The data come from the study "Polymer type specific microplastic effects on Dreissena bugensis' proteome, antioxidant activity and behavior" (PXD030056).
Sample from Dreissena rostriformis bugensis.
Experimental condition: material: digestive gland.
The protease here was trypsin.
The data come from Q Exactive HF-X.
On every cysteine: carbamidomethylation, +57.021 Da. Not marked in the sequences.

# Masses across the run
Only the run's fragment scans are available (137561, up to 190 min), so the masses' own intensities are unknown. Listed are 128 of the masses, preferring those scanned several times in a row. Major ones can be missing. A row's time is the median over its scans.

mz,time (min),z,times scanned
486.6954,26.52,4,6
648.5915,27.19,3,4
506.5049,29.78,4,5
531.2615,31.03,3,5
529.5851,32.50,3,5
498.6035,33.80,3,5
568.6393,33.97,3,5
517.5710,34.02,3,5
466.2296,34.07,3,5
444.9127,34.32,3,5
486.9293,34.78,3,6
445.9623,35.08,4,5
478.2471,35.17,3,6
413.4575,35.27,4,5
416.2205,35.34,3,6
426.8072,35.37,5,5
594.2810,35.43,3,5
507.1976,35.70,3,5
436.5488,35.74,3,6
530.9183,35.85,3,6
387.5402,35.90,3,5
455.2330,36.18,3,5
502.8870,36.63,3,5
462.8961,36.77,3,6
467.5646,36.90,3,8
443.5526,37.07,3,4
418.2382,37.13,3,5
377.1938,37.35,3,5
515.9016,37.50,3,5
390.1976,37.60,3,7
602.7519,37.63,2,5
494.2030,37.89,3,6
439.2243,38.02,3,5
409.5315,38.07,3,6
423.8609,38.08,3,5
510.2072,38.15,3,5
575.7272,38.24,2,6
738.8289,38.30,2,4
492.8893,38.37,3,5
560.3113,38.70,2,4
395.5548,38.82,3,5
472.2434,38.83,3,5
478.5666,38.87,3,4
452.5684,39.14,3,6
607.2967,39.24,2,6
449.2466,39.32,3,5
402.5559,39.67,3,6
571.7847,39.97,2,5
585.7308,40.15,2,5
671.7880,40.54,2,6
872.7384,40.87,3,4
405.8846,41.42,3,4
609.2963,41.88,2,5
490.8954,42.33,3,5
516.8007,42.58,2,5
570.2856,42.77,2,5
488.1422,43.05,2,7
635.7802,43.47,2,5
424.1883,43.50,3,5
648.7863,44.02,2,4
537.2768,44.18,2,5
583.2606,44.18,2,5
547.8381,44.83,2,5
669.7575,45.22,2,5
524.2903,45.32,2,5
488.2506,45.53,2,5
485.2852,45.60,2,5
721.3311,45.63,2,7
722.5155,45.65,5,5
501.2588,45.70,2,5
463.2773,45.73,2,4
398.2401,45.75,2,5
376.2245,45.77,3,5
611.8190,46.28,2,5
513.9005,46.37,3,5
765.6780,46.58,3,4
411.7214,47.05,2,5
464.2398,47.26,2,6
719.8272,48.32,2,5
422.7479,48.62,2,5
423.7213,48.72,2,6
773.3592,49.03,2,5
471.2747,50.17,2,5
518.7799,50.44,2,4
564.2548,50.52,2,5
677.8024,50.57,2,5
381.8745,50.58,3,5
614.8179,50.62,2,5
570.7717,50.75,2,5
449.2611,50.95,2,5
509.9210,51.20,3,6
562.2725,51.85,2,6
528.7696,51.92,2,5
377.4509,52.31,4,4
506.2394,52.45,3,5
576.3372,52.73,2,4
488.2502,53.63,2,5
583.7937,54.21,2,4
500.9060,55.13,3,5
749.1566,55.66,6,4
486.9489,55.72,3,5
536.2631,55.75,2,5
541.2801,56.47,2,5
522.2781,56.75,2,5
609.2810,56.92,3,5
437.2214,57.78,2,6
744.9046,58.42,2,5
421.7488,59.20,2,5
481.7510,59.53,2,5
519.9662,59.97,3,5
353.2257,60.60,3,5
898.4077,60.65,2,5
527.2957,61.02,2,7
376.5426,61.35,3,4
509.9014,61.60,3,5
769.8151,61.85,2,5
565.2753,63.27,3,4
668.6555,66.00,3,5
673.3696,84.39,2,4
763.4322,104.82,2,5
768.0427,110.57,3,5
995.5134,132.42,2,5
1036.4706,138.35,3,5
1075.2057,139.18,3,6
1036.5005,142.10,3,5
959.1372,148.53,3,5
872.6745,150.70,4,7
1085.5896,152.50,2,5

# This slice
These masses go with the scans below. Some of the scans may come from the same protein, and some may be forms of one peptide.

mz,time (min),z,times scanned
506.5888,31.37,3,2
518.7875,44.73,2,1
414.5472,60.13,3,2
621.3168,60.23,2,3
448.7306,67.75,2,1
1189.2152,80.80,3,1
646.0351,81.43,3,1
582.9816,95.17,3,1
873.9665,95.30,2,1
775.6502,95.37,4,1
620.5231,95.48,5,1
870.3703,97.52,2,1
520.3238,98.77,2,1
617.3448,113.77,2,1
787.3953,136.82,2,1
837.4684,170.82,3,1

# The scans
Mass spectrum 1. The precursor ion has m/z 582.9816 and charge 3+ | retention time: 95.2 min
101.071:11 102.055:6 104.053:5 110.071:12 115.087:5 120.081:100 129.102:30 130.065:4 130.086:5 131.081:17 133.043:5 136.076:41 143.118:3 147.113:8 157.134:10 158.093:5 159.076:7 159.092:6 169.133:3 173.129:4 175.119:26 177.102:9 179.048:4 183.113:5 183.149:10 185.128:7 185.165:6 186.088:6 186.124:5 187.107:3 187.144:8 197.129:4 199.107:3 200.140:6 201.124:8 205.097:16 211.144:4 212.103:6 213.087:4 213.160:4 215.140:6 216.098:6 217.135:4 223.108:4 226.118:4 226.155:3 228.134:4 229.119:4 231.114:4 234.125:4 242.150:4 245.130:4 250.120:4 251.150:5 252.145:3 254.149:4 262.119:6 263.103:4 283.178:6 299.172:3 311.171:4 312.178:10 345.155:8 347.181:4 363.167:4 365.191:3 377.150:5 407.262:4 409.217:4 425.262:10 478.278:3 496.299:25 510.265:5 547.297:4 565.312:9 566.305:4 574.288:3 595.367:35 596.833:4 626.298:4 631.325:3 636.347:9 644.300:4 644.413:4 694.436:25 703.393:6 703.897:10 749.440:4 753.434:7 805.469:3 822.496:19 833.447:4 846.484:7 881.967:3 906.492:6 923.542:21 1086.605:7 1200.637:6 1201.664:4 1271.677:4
Fragment matches:
y1 +R: 175.119
y2 +H: 312.178
y3 +L: 425.262
y4 +A: 496.299
y5 +V: 595.367
y6 +V: 694.436
y7 +Q: 822.496
y8 +T: 923.542
y9 +Y: 1086.605
y11 +AN: 1271.677
y11(2+): 636.347
b2 +FG: 205.097
b3 +G: 262.119
b4 +T: 363.167
y1-NH3: 158.093
y7-NH3: 805.469
b4-H2O: 345.155
b7-NH3: 644.300
a2: 177.102
a3: 234.125
internal-GT-CO: 131.081
internal-IA-CO: 157.134
internal-GT: 159.076
internal-IA: 185.128
internal-AN: 186.088
internal-TI-CO: 187.144
internal-TI-H2O: 197.129
internal-QV-CO: 200.140
internal-TI: 215.140
internal-GGT: 216.098
internal-QV: 228.134
internal-LH: 251.150
internal-IAN: 299.172
imm(Q): 101.071
imm(H): 110.071
imm(F): 120.081
imm(Y): 136.076
Candidate: FGGTIANYTQVVALHR (confidence 0.99)
From: Glycerol-3-phosphate dehydrogenase (DPMN_189351, A0A9D4DUQ8, Dreissena polymorpha)

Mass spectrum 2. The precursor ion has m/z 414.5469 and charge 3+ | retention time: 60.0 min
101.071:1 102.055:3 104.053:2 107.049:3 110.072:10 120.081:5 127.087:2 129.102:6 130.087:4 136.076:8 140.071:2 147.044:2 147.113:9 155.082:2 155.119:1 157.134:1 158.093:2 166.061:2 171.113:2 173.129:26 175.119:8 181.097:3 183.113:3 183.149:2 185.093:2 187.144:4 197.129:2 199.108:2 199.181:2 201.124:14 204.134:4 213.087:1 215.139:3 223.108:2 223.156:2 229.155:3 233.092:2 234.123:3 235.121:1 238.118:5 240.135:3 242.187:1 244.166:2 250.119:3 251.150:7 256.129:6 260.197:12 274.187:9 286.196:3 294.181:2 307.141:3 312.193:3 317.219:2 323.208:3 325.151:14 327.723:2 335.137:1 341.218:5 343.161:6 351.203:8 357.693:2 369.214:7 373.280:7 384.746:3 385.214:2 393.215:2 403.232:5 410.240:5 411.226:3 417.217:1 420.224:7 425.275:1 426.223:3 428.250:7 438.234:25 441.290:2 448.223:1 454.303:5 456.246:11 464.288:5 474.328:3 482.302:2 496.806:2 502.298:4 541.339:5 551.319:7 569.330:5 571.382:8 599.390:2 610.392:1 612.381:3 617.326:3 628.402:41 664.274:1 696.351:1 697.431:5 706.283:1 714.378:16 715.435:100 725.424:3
Fragment matches:
y1 +R: 175.119
y2 +V: 274.187
y3 +E: 403.232
y4 +V: 502.298
y5 +D: 617.326
y6 +P: 714.378
y6(2+): 357.693
y7(2+) +H: 426.223
y1-NH3: 158.093
y7-H2O(2+): 417.217
a2: 250.119
imm(E): 102.055
imm(H): 110.072
imm(Y): 136.076
Candidate: NYLHPDVEVR (confidence 0.90)
From: Glycerol-3-phosphate dehydrogenase (DPMN_189351, A0A9D4DUQ8, Dreissena polymorpha)
Likely also present: ISGPTIIK (2+), giving y1 147.113, b2 201.124, y2 260.197, y3 373.280, b5 456.246, y4 474.328, b6 569.330, y5 571.382, y6 628.402, y7 715.435

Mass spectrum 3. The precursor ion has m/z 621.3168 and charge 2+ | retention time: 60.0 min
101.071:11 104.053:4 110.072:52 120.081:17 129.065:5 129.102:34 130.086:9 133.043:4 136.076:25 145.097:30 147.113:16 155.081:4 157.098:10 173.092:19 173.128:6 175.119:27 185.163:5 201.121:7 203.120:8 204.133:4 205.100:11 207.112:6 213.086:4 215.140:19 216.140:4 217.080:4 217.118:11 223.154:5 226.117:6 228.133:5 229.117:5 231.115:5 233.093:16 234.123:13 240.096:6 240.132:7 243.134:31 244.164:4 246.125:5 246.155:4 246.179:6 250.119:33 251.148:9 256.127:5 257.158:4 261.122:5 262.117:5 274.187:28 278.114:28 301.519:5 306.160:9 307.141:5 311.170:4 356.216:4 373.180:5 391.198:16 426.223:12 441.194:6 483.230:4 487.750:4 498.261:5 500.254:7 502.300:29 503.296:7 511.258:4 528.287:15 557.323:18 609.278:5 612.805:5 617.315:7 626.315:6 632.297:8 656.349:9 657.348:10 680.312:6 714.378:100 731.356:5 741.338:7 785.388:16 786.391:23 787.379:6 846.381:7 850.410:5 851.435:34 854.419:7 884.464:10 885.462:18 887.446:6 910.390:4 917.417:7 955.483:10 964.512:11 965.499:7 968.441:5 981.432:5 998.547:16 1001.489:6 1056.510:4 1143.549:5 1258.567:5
Same neutral mass as scan 2, at another charge and at about the same time. Shared peaks include that scan's y1, y2, y4, y6 and y7(2+).
Fragment matches:
y1 +R: 175.119
y2 +V: 274.187
y4 +VE: 502.300
y6 +PD: 714.378
y7 +H: 851.435
y7(2+): 426.223
y8 +L: 964.512
b2 +NY: 278.114
b3 +L: 391.198
b8: 968.441
y2-NH3: 257.158
a2: 250.119
p-NH3(2+): 612.805
imm(H): 110.072
imm(Y): 136.076
Candidate: NYLHPDVEVR (confidence 0.99)
From: Glycerol-3-phosphate dehydrogenase (DPMN_189351, A0A9D4DUQ8, Dreissena polymorpha)

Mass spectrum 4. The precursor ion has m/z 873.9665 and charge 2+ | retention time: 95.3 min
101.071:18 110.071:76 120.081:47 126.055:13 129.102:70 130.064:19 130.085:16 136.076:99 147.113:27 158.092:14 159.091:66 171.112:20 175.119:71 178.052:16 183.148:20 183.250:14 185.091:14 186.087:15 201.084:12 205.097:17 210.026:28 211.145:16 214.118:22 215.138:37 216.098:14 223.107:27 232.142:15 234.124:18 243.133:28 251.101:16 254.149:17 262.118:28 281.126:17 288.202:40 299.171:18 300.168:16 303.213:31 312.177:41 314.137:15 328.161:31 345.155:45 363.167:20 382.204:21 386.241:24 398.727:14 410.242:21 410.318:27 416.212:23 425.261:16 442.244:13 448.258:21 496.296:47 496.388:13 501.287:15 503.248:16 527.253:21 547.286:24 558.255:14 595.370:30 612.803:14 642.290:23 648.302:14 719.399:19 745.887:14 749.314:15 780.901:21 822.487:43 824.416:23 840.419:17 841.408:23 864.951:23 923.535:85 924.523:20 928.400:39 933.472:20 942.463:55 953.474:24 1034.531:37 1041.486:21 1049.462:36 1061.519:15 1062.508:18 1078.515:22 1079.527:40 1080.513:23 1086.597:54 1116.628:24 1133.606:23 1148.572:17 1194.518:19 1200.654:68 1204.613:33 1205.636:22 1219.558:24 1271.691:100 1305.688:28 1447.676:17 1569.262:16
The same neutral mass as scan 1, in a different charge state and at about the same time. Recurring here: scan 1's y2, y3, y4, y5, y7, y8, y9 and y11.
Fragment matches:
y1 +R: 175.119
y2 +H: 312.177
y3 +L: 425.261
y4 +A: 496.296
y5 +V: 595.370
y7 +QV: 822.487
y8 +T: 923.535
y9 +Y: 1086.597
y10 +N: 1200.654
y11 +A: 1271.691
b2 +FG: 205.097
b3 +G: 262.118
b4 +T: 363.167
b6 +IA: 547.286
y1-NH3: 158.092
b4-H2O: 345.155
a3: 234.124
p-H2O(2+): 864.951
internal-GGT: 216.098
internal-IAN: 299.171
imm(Q): 101.071
imm(H): 110.071
imm(F): 120.081
imm(Y): 136.076
Candidate: FGGTIANYTQVVALHR (confidence 0.99)
From: Glycerol-3-phosphate dehydrogenase (DPMN_189351, A0A9D4DUQ8, Dreissena polymorpha)

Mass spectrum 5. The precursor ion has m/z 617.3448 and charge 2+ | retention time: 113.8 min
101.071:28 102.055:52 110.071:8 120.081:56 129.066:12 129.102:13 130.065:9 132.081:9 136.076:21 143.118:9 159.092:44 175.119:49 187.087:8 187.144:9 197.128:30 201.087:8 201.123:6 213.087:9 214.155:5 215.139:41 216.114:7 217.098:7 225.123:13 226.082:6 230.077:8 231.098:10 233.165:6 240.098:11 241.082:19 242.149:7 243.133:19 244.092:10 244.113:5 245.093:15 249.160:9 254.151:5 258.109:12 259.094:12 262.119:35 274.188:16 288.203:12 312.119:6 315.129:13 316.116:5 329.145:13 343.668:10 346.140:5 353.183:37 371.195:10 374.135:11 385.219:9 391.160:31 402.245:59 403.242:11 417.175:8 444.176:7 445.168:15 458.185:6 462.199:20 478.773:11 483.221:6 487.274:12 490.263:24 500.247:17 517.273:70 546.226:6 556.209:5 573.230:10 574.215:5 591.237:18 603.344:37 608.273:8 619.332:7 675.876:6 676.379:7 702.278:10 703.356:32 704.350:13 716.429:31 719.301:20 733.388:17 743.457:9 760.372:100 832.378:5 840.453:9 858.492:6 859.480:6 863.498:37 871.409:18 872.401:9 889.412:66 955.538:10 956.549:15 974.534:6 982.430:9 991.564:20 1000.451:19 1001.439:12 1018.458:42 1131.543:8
Fragment matches:
y1 +R: 175.119
y2 +V: 274.188
y4 +SE: 490.263
y5 +L: 603.344
y6 +I: 716.429
y7 +F: 863.498
y8 +Q: 991.564
b2 +EI: 243.133
b3 +Q: 371.195
y3-H2O: 385.219
y8-NH3: 974.534
y8-H2O(2+): 487.274
b2-H2O: 225.123
b3-H2O: 353.183
b4-H2O: 500.247
a1: 102.055
a2: 215.139
imm(Q): 101.071
imm(F): 120.081
Candidate: EIQFILSEVR (confidence 0.99)
From: Glycerol-3-phosphate dehydrogenase (DPMN_189351, A0A9D4DUQ8, Dreissena polymorpha)
Likely also present: FNEAEQIEEGWDNIR (3+), giving b2 262.119, y2 288.203, b3 391.160, y3 402.245, b4 462.199, y4 517.273, y5 703.356, b6 719.301, y6 760.372, y7 889.412, y8 1018.458, y9 1131.543

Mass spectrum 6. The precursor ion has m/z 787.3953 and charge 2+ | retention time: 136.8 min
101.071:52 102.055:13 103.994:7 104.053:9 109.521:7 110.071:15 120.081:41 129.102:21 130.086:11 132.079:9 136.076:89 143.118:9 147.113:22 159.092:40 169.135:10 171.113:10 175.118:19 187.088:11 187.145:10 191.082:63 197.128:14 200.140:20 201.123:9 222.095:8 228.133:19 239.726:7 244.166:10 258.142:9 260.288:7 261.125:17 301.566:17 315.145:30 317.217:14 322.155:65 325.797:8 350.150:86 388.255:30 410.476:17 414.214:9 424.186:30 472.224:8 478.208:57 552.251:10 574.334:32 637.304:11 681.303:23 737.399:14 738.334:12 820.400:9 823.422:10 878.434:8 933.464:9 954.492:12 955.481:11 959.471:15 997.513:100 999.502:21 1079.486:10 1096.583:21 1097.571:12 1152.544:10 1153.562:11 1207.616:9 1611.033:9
Fragment matches:
y1 +K: 147.113
y3 +GI: 317.217
y4 +A: 388.255
y5 +W: 574.334
y6 +Y: 737.399
y8 +PY: 997.513
y9 +V: 1096.583
b2 +YW: 350.150
b3 +Q: 478.208
y1-H2O: 129.102
y1-NH3: 130.086
y10-NH3: 1207.616
a2: 322.155
internal-GI-CO: 143.118
internal-VP-CO: 169.135
internal-GI: 171.113
internal-VP: 197.128
internal-QV-CO: 200.140
internal-QV: 228.133
internal-PY: 261.125
internal-WQ: 315.145
internal-WQV: 414.214
internal-PYY: 424.186
internal-PYYWA: 681.303
imm(Q): 101.071
imm(Y): 136.076
imm(W): 159.092
Candidate: YWQVPYYWAGIK (confidence 0.99)
From: Glycerol-3-phosphate dehydrogenase (DPMN_189351, A0A9D4DUQ8, Dreissena polymorpha)

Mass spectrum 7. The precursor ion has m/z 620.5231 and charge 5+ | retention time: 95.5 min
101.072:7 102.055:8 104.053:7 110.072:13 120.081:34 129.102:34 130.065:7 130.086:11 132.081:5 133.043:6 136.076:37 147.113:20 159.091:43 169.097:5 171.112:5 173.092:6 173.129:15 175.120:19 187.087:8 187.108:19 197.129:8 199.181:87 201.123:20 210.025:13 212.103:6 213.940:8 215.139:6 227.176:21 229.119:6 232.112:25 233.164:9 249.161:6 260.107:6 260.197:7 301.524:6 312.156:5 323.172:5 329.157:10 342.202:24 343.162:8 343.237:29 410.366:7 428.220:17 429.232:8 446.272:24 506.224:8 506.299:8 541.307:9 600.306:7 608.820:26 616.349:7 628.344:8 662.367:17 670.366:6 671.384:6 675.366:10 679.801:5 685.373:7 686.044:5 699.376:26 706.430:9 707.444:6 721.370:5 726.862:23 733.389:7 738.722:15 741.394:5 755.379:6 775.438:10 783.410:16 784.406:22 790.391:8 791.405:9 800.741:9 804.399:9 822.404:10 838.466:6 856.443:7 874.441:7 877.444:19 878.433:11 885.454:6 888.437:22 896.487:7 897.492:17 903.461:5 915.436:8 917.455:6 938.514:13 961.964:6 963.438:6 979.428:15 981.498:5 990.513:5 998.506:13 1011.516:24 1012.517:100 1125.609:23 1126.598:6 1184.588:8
Fragment matches:
y1 +R: 175.120
y4 +SIA: 446.272
y6 +TQ: 675.366
y7 +D: 790.391
y8 +S: 877.444
y11(2+) +PNK: 608.820
y19(3+): 685.373
y20(3+) +C: 738.722
y21(3+) +W: 800.741
y27(3+): 981.498
b3 +RGD: 329.157
b4 +V: 428.220
b5 +L: 541.307
b6 +S: 628.344
b7 +A: 699.376
b8 +W: 885.454
b14(2+): 791.405
b18(2+): 990.513
b20(3+) +NK: 741.394
y11-NH3(2+): 600.306
a7: 671.384
imm(Q): 101.072
imm(C(cam)): 133.043
imm(W): 159.091
Candidate: RGDVLSAWCGIRPLVSDPNKSDTQSIAR (confidence 0.99)
From: Glycerol-3-phosphate dehydrogenase (DPMN_189351, A0A9D4DUQ8, Dreissena polymorpha)

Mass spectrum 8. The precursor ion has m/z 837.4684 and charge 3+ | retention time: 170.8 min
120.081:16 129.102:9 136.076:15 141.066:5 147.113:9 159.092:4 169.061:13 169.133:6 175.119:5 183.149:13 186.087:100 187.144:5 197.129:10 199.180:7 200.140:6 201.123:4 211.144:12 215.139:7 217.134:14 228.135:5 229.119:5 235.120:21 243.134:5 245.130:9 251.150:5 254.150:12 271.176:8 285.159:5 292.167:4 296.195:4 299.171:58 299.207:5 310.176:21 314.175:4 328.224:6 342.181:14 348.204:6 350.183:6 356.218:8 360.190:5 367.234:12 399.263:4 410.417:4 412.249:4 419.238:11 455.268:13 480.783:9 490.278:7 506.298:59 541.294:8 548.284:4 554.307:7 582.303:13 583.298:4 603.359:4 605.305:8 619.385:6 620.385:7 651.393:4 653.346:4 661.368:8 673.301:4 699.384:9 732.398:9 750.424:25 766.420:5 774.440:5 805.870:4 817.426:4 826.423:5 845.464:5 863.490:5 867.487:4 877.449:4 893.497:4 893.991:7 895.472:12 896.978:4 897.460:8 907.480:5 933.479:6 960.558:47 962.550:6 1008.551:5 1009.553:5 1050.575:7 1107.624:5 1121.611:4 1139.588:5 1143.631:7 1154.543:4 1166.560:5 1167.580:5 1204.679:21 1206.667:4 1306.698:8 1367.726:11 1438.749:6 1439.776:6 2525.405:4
Fragment matches:
y1 +K: 147.113
y2 +Y: 310.176
y4 +PV: 506.298
y5 +L: 619.385
y6 +M: 750.424
y7 +I: 863.490
y8 +P: 960.558
y8(2+): 480.783
y9 +F: 1107.624
y9(2+): 554.307
y10 +P: 1204.679
y11 +Y: 1367.726
y15(2+): 893.497
b2 +AN: 186.087
b3 +L: 299.171
b4 +I: 412.249
b5 +E: 541.294
b11: 1143.631
b12 +Y: 1306.698
y1-H2O: 129.102
y2-H2O: 292.167
b2-NH3: 169.061
a3: 271.176
internal-PV-CO: 169.133
internal-PI-CO: 183.149
internal-PV: 197.129
internal-NL-CO: 200.140
internal-PI: 211.144
internal-IE-CO: 215.139
internal-PF-CO: 217.134
internal-NL: 228.135
internal-PH: 235.120
internal-IE: 243.134
internal-PF: 245.130
internal-HL: 251.150
internal-PFP: 342.181
internal-PHL: 348.204
internal-LIE: 356.218
internal-PVY: 360.190
internal-IAPH: 419.238
internal-PFPI: 455.268
internal-PHLAY: 582.303
internal-PIMLPV: 651.393
internal-PFPIML: 699.384
imm(F): 120.081
imm(Y): 136.076
y15(2+) isotope: 893.991
Candidate: ANLIEIAPHLAYPFPIMLPVYK (confidence 0.99)
From: Glycerol-3-phosphate dehydrogenase (DPMN_189351, A0A9D4DUQ8, Dreissena polymorpha)

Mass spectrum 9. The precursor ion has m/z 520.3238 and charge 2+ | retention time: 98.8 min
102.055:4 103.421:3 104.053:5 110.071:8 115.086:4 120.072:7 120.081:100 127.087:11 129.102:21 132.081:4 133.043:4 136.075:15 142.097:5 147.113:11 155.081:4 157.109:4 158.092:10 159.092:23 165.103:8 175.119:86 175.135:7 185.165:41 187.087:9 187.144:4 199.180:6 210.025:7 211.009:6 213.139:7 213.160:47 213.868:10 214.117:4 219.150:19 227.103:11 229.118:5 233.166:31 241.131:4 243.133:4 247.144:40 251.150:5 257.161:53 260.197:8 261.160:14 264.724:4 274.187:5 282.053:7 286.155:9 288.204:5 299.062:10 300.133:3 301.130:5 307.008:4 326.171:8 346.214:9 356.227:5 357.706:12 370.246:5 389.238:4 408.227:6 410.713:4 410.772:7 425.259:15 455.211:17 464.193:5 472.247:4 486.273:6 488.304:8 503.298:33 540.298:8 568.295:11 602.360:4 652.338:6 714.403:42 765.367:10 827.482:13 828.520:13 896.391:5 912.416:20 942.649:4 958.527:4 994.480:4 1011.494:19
Fragment matches:
y1 +K: 147.113
y2 +L: 260.197
y3 +E: 389.238
y4 +V: 488.304
y6 +PE: 714.403
y6(2+): 357.706
y7 +I: 827.482
b2 +VL: 213.160
y1-H2O: 129.102
a2: 185.165
imm(E): 102.055
Candidate: VLIPEVELK (confidence 0.90)
From: Fe2OG dioxygenase domain-containing protein (DPMN_115605, A0A9D4QTI2, Dreissena polymorpha)

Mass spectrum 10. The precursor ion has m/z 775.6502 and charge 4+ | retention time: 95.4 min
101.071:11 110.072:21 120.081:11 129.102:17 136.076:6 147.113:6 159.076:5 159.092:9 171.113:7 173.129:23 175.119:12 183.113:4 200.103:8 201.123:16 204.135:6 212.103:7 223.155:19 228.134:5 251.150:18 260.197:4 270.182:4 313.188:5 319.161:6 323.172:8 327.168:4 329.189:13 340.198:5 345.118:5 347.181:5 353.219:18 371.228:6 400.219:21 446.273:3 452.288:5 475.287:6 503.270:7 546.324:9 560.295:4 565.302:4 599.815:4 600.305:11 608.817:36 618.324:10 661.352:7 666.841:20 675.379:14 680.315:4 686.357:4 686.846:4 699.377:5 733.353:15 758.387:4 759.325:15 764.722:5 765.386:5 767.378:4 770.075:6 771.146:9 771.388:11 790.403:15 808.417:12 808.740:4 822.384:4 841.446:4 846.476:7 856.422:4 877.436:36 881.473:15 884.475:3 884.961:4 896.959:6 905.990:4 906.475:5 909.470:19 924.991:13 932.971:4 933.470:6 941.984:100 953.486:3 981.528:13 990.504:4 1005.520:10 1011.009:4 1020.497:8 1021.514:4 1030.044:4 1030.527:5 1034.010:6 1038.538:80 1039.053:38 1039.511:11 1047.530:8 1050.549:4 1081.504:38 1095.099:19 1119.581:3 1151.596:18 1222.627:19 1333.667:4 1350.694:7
Fragment matches:
y1 +R: 175.119
y4 +SIA: 446.273
y6 +TQ: 675.379
y7 +D: 790.403
y8 +S: 877.436
y9 +K: 1005.520
y9(2+): 503.270
y10 +N: 1119.581
y10(2+): 560.295
y11(2+) +P: 608.817
b7: 699.377
b12(2+): 686.357
b16(2+): 884.475
b17(2+) +D: 941.984
b18(2+) +P: 990.504
b19(2+) +N: 1047.530
b22(3+) +KSD: 808.740
y6-H2O(2+): 329.189
y11-H2O(2+): 599.815
y11-NH3(2+): 600.305
b17-H2O(2+): 932.971
b17-NH3(2+): 933.470
b19-H2O(2+): 1038.538
p-NH3(4+): 771.146
internal-PNK: 340.198
internal-VLSA: 371.228
internal-QSIA: 400.219
imm(Q): 101.071
imm(W): 159.092
Candidate: RGDVLSAWCGIRPLVSDPNKSDTQSIAR with an M+1 precursor (confidence 0.90)
From: Glycerol-3-phosphate dehydrogenase (DPMN_189351, A0A9D4DUQ8, Dreissena polymorpha)

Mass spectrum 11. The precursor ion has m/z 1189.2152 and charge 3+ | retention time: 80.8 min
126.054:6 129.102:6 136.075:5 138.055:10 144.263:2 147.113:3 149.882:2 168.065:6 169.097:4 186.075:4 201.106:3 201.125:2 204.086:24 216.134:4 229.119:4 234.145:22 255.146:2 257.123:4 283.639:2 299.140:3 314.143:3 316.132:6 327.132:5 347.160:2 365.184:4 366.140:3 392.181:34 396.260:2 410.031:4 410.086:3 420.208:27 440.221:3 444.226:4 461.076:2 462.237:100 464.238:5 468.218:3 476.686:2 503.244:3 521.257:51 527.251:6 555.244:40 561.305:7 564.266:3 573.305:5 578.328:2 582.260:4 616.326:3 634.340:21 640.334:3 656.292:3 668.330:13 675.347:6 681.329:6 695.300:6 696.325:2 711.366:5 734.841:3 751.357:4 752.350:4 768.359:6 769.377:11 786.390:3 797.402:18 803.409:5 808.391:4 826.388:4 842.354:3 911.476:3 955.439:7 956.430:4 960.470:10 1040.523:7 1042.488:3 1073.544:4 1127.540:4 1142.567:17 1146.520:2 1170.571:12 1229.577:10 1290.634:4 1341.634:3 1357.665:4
Fragment matches: no ion series assigned
Candidate: none found

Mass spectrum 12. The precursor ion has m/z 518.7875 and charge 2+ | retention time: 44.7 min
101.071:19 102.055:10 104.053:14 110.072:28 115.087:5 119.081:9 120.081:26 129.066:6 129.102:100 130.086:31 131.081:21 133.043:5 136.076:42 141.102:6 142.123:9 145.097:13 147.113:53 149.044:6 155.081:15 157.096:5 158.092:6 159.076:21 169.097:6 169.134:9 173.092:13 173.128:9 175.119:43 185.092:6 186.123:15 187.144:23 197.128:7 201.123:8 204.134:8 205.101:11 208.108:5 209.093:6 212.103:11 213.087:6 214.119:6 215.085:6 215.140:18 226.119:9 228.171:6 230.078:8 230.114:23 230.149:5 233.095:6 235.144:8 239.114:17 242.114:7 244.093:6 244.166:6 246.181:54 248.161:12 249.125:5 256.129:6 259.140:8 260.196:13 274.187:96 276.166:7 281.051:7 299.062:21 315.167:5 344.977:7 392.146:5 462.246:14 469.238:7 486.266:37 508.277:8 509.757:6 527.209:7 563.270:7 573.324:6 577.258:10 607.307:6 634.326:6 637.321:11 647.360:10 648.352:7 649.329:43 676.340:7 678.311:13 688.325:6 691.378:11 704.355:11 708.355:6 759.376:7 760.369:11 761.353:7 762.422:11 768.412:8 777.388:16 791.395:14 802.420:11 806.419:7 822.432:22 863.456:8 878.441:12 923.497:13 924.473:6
Fragment matches:
y1 +K: 147.113
y2 +V: 246.181
y4 +FD: 508.277
y5 +E: 637.321
y7 +GK: 822.432
y8(2+) +T: 462.246
b2 +LT: 215.140
b7: 791.395
y1-H2O: 129.102
y1-NH3: 130.086
y2-H2O: 228.171
b2-H2O: 197.128
a2: 187.144
a3: 244.166
internal-GKE: 315.167
internal-EFD: 392.146
imm(E): 102.055
imm(F): 120.081
Candidate: LTGKEFDVK (confidence 0.90)
From: Glycerol-3-phosphate dehydrogenase (DPMN_189351, A0A9D4DUQ8, Dreissena polymorpha)

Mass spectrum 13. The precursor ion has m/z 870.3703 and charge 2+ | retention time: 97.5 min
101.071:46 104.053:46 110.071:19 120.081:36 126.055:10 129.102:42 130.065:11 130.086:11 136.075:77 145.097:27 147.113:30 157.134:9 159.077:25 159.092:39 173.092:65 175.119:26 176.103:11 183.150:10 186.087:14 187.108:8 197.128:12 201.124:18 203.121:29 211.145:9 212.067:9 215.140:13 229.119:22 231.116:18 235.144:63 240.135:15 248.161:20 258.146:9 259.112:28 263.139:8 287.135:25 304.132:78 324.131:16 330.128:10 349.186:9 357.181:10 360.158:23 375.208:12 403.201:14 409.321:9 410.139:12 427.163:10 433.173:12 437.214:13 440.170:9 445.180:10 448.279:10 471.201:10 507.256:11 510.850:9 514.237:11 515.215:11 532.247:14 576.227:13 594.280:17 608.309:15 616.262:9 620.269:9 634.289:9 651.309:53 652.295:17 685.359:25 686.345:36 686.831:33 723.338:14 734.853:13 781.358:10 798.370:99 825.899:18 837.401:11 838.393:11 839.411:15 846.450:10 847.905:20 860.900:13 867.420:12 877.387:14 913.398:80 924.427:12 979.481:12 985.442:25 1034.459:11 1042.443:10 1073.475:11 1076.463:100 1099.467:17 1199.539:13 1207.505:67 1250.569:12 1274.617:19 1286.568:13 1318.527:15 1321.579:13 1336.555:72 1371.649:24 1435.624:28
Fragment matches:
y1 +R: 175.119
y3 +SS: 349.186
y5 +GT: 507.256
y6 +S: 594.280
y7 +G: 651.309
y8 +F: 798.370
y9 +D: 913.398
y10 +Y: 1076.463
y11 +M: 1207.505
y12 +E: 1336.555
y13 +V: 1435.624
b2 +TA: 173.092
b3 +M: 304.132
b4 +V: 403.201
b5 +E: 532.247
y7-NH3: 634.289
y8-NH3: 781.358
y12-H2O: 1318.527
b5-H2O: 514.237
a2: 145.097
a4: 375.208
internal-GT: 159.077
internal-VE-CO: 201.124
internal-MV-CO: 203.121
internal-VE: 229.119
internal-MV: 231.116
internal-MVE: 360.158
internal-MYD: 410.139
imm(M): 104.053
imm(F): 120.081
imm(Y): 136.075
Candidate: TAMVEMYDFGSGTSSR with an M+1 precursor (confidence 0.99)
From: Glycerol-3-phosphate dehydrogenase (DPMN_189351, A0A9D4DUQ8, Dreissena polymorpha)

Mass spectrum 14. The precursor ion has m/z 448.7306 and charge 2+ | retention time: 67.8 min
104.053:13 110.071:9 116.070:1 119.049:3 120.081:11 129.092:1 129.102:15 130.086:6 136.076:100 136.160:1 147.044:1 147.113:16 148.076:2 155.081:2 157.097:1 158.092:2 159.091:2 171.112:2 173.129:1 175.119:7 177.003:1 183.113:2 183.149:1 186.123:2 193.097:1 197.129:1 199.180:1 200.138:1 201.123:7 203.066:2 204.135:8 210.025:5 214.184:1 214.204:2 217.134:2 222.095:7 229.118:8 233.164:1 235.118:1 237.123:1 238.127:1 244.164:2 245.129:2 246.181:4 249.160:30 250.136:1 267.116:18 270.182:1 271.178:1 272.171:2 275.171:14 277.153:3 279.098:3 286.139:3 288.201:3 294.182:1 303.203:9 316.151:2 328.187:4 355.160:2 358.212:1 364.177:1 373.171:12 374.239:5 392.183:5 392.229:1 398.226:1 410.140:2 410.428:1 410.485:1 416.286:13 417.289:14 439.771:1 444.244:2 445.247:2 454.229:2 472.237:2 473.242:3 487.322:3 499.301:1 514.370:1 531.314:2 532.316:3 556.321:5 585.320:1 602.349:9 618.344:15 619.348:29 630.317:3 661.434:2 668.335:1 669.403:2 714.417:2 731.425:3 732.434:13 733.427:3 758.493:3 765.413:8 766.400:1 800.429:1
Fragment matches:
y1 +K: 147.113
y2 +G: 204.135
y3 +A: 275.171
y4 +V: 374.239
y5 +L: 487.322
y5(2+): 244.164
y6 +D: 602.349
y7 +Y: 765.413
b3 +MYD: 410.140
y1-H2O: 129.102
y1-NH3: 130.086
y2-H2O: 186.123
y6-NH3: 585.320
a2: 267.116
internal-DLV: 328.187
internal-YDL: 392.183
imm(M): 104.053
imm(Y): 136.076
Candidate: MYDLVAGK (confidence 0.99)
From: Glycerol-3-phosphate dehydrogenase (DPMN_189351, A0A9D4DUQ8, Dreissena polymorpha)

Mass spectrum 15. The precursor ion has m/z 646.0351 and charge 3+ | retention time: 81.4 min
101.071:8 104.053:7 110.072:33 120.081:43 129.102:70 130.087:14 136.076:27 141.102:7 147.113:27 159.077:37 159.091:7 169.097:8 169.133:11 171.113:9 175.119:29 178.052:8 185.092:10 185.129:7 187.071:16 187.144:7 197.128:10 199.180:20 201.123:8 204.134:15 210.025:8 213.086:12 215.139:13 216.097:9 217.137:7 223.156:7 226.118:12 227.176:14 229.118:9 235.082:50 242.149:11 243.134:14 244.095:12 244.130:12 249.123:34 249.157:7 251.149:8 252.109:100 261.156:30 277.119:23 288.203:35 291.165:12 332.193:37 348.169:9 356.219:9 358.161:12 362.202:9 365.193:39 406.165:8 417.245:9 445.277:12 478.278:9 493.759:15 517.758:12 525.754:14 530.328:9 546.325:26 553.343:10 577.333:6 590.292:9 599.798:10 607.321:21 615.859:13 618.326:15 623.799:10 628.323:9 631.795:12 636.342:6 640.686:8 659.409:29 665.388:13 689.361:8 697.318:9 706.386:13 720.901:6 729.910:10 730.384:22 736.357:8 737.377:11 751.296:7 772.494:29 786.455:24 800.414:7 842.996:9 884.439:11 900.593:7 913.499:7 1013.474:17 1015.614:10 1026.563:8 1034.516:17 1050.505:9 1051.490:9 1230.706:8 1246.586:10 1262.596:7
Fragment matches:
y1 +K: 147.113
y2 +G: 204.134
y3 +G: 261.156
y4 +A: 332.193
y5 +I: 445.277
y6 +T: 546.325
y7 +I: 659.409
y8 +L: 772.494
y9 +K: 900.593
y10 +D: 1015.614
y12 +SQ: 1230.706
y12(2+): 615.859
y13(2+) +V: 665.388
y14(2+) +E: 729.910
y15(2+) +I: 786.455
y16(2+) +I: 842.996
b2 +NH: 252.109
b3 +I: 365.193
b4 +I: 478.278
b5 +E: 607.321
b6 +V: 706.386
y1-H2O: 129.102
y1-NH3: 130.087
y3-NH3: 244.130
y14-H2O(2+): 720.901
b2-NH3: 235.082
b3-NH3: 348.169
b5-NH3: 590.292
b6-NH3: 689.361
internal-IAG: 242.149
internal-IIE: 356.219
imm(Q): 101.071
imm(H): 110.072
Candidate: NHIIEVSQDKLITIAGGK (confidence 0.99)
From: Glycerol-3-phosphate dehydrogenase (DPMN_189351, A0A9D4DUQ8, Dreissena polymorpha)

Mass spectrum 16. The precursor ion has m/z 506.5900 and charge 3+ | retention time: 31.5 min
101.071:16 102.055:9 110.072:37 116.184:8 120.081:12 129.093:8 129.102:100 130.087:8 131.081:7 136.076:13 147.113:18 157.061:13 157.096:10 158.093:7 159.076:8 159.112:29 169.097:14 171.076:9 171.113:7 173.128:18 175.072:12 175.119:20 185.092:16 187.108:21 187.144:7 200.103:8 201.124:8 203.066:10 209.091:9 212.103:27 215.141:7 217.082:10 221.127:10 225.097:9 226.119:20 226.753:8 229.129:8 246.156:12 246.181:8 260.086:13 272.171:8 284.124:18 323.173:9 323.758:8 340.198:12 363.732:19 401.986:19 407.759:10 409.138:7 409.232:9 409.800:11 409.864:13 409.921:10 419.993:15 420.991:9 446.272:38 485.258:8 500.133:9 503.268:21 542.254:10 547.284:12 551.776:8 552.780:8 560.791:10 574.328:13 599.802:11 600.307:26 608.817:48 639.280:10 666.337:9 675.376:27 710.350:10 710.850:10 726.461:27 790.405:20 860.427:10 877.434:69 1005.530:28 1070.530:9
Against scan 7, the neutral mass is about 1580.83 Da lighter. Recurring here: scan 7's y1, y4, y6, y7, y8 and y11(2+).
Fragment matches:
y1 +R: 175.119
y2 +A: 246.156
y4 +SI: 446.272
y5 +Q: 574.328
y6 +T: 675.376
y7 +D: 790.405
y8 +S: 877.434
y9 +K: 1005.530
y9(2+): 503.268
y11(2+) +PN: 608.817
b2 +VS: 187.108
y1-NH3: 158.093
y2-NH3: 229.129
y10-NH3(2+): 551.776
y11-NH3(2+): 600.307
b2-H2O: 169.097
b3-H2O: 284.124
b7-H2O: 710.350
a2: 159.112
internal-PNK: 340.198
internal-PNKSD: 542.254
imm(Q): 101.071
Candidate: VSDPNKSDTQSIAR (confidence 0.99)
From: Glycerol-3-phosphate dehydrogenase (DPMN_189351, A0A9D4DUQ8, Dreissena polymorpha)

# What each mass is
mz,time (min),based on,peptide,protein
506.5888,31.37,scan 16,VSDPNKSDTQSIAR,Glycerol-3-phosphate dehydrogenase (A0A9D4DUQ8)
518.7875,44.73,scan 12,LTGKEFDVK,Glycerol-3-phosphate dehydrogenase (A0A9D4DUQ8)
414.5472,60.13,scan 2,NYLHPDVEVR,Glycerol-3-phosphate dehydrogenase (A0A9D4DUQ8)
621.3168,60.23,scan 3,NYLHPDVEVR,Glycerol-3-phosphate dehydrogenase (A0A9D4DUQ8)
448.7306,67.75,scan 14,MYDLVAGK,Glycerol-3-phosphate dehydrogenase (A0A9D4DUQ8)
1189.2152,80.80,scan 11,no label,-
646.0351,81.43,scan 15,NHIIEVSQDKLITIAGGK,Glycerol-3-phosphate dehydrogenase (A0A9D4DUQ8)
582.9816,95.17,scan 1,FGGTIANYTQVVALHR,Glycerol-3-phosphate dehydrogenase (A0A9D4DUQ8)
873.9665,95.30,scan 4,FGGTIANYTQVVALHR,Glycerol-3-phosphate dehydrogenase (A0A9D4DUQ8)
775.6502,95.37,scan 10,RGDVLSAWCGIRPLVSDPNKSDTQSIAR with an M+1 precursor,Glycerol-3-phosphate dehydrogenase (A0A9D4DUQ8)
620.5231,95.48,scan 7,RGDVLSAWCGIRPLVSDPNKSDTQSIAR,Glycerol-3-phosphate dehydrogenase (A0A9D4DUQ8)
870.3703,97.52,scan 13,TAMVEMYDFGSGTSSR with an M+1 precursor,Glycerol-3-phosphate dehydrogenase (A0A9D4DUQ8)
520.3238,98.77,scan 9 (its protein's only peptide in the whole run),VLIPEVELK,Fe2OG dioxygenase domain-containing protein (A0A9D4QTI2) (rests on one peptide)
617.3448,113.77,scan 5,EIQFILSEVR,Glycerol-3-phosphate dehydrogenase (A0A9D4DUQ8)
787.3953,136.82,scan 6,YWQVPYYWAGIK,Glycerol-3-phosphate dehydrogenase (A0A9D4DUQ8)
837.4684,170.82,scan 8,ANLIEIAPHLAYPFPIMLPVYK,Glycerol-3-phosphate dehydrogenase (A0A9D4DUQ8)

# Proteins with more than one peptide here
- Scans 1, 2, 3, 4, 5, 6, 7, 8, 10, 12, 13, 14, 15 and 16: 11 peptides of Glycerol-3-phosphate dehydrogenase (DPMN_189351, A0A9D4DUQ8, Dreissena polymorpha). These scans cover residues 96-111, 146-187, 240-255, 274-282 and 371-436 of its 667 residues.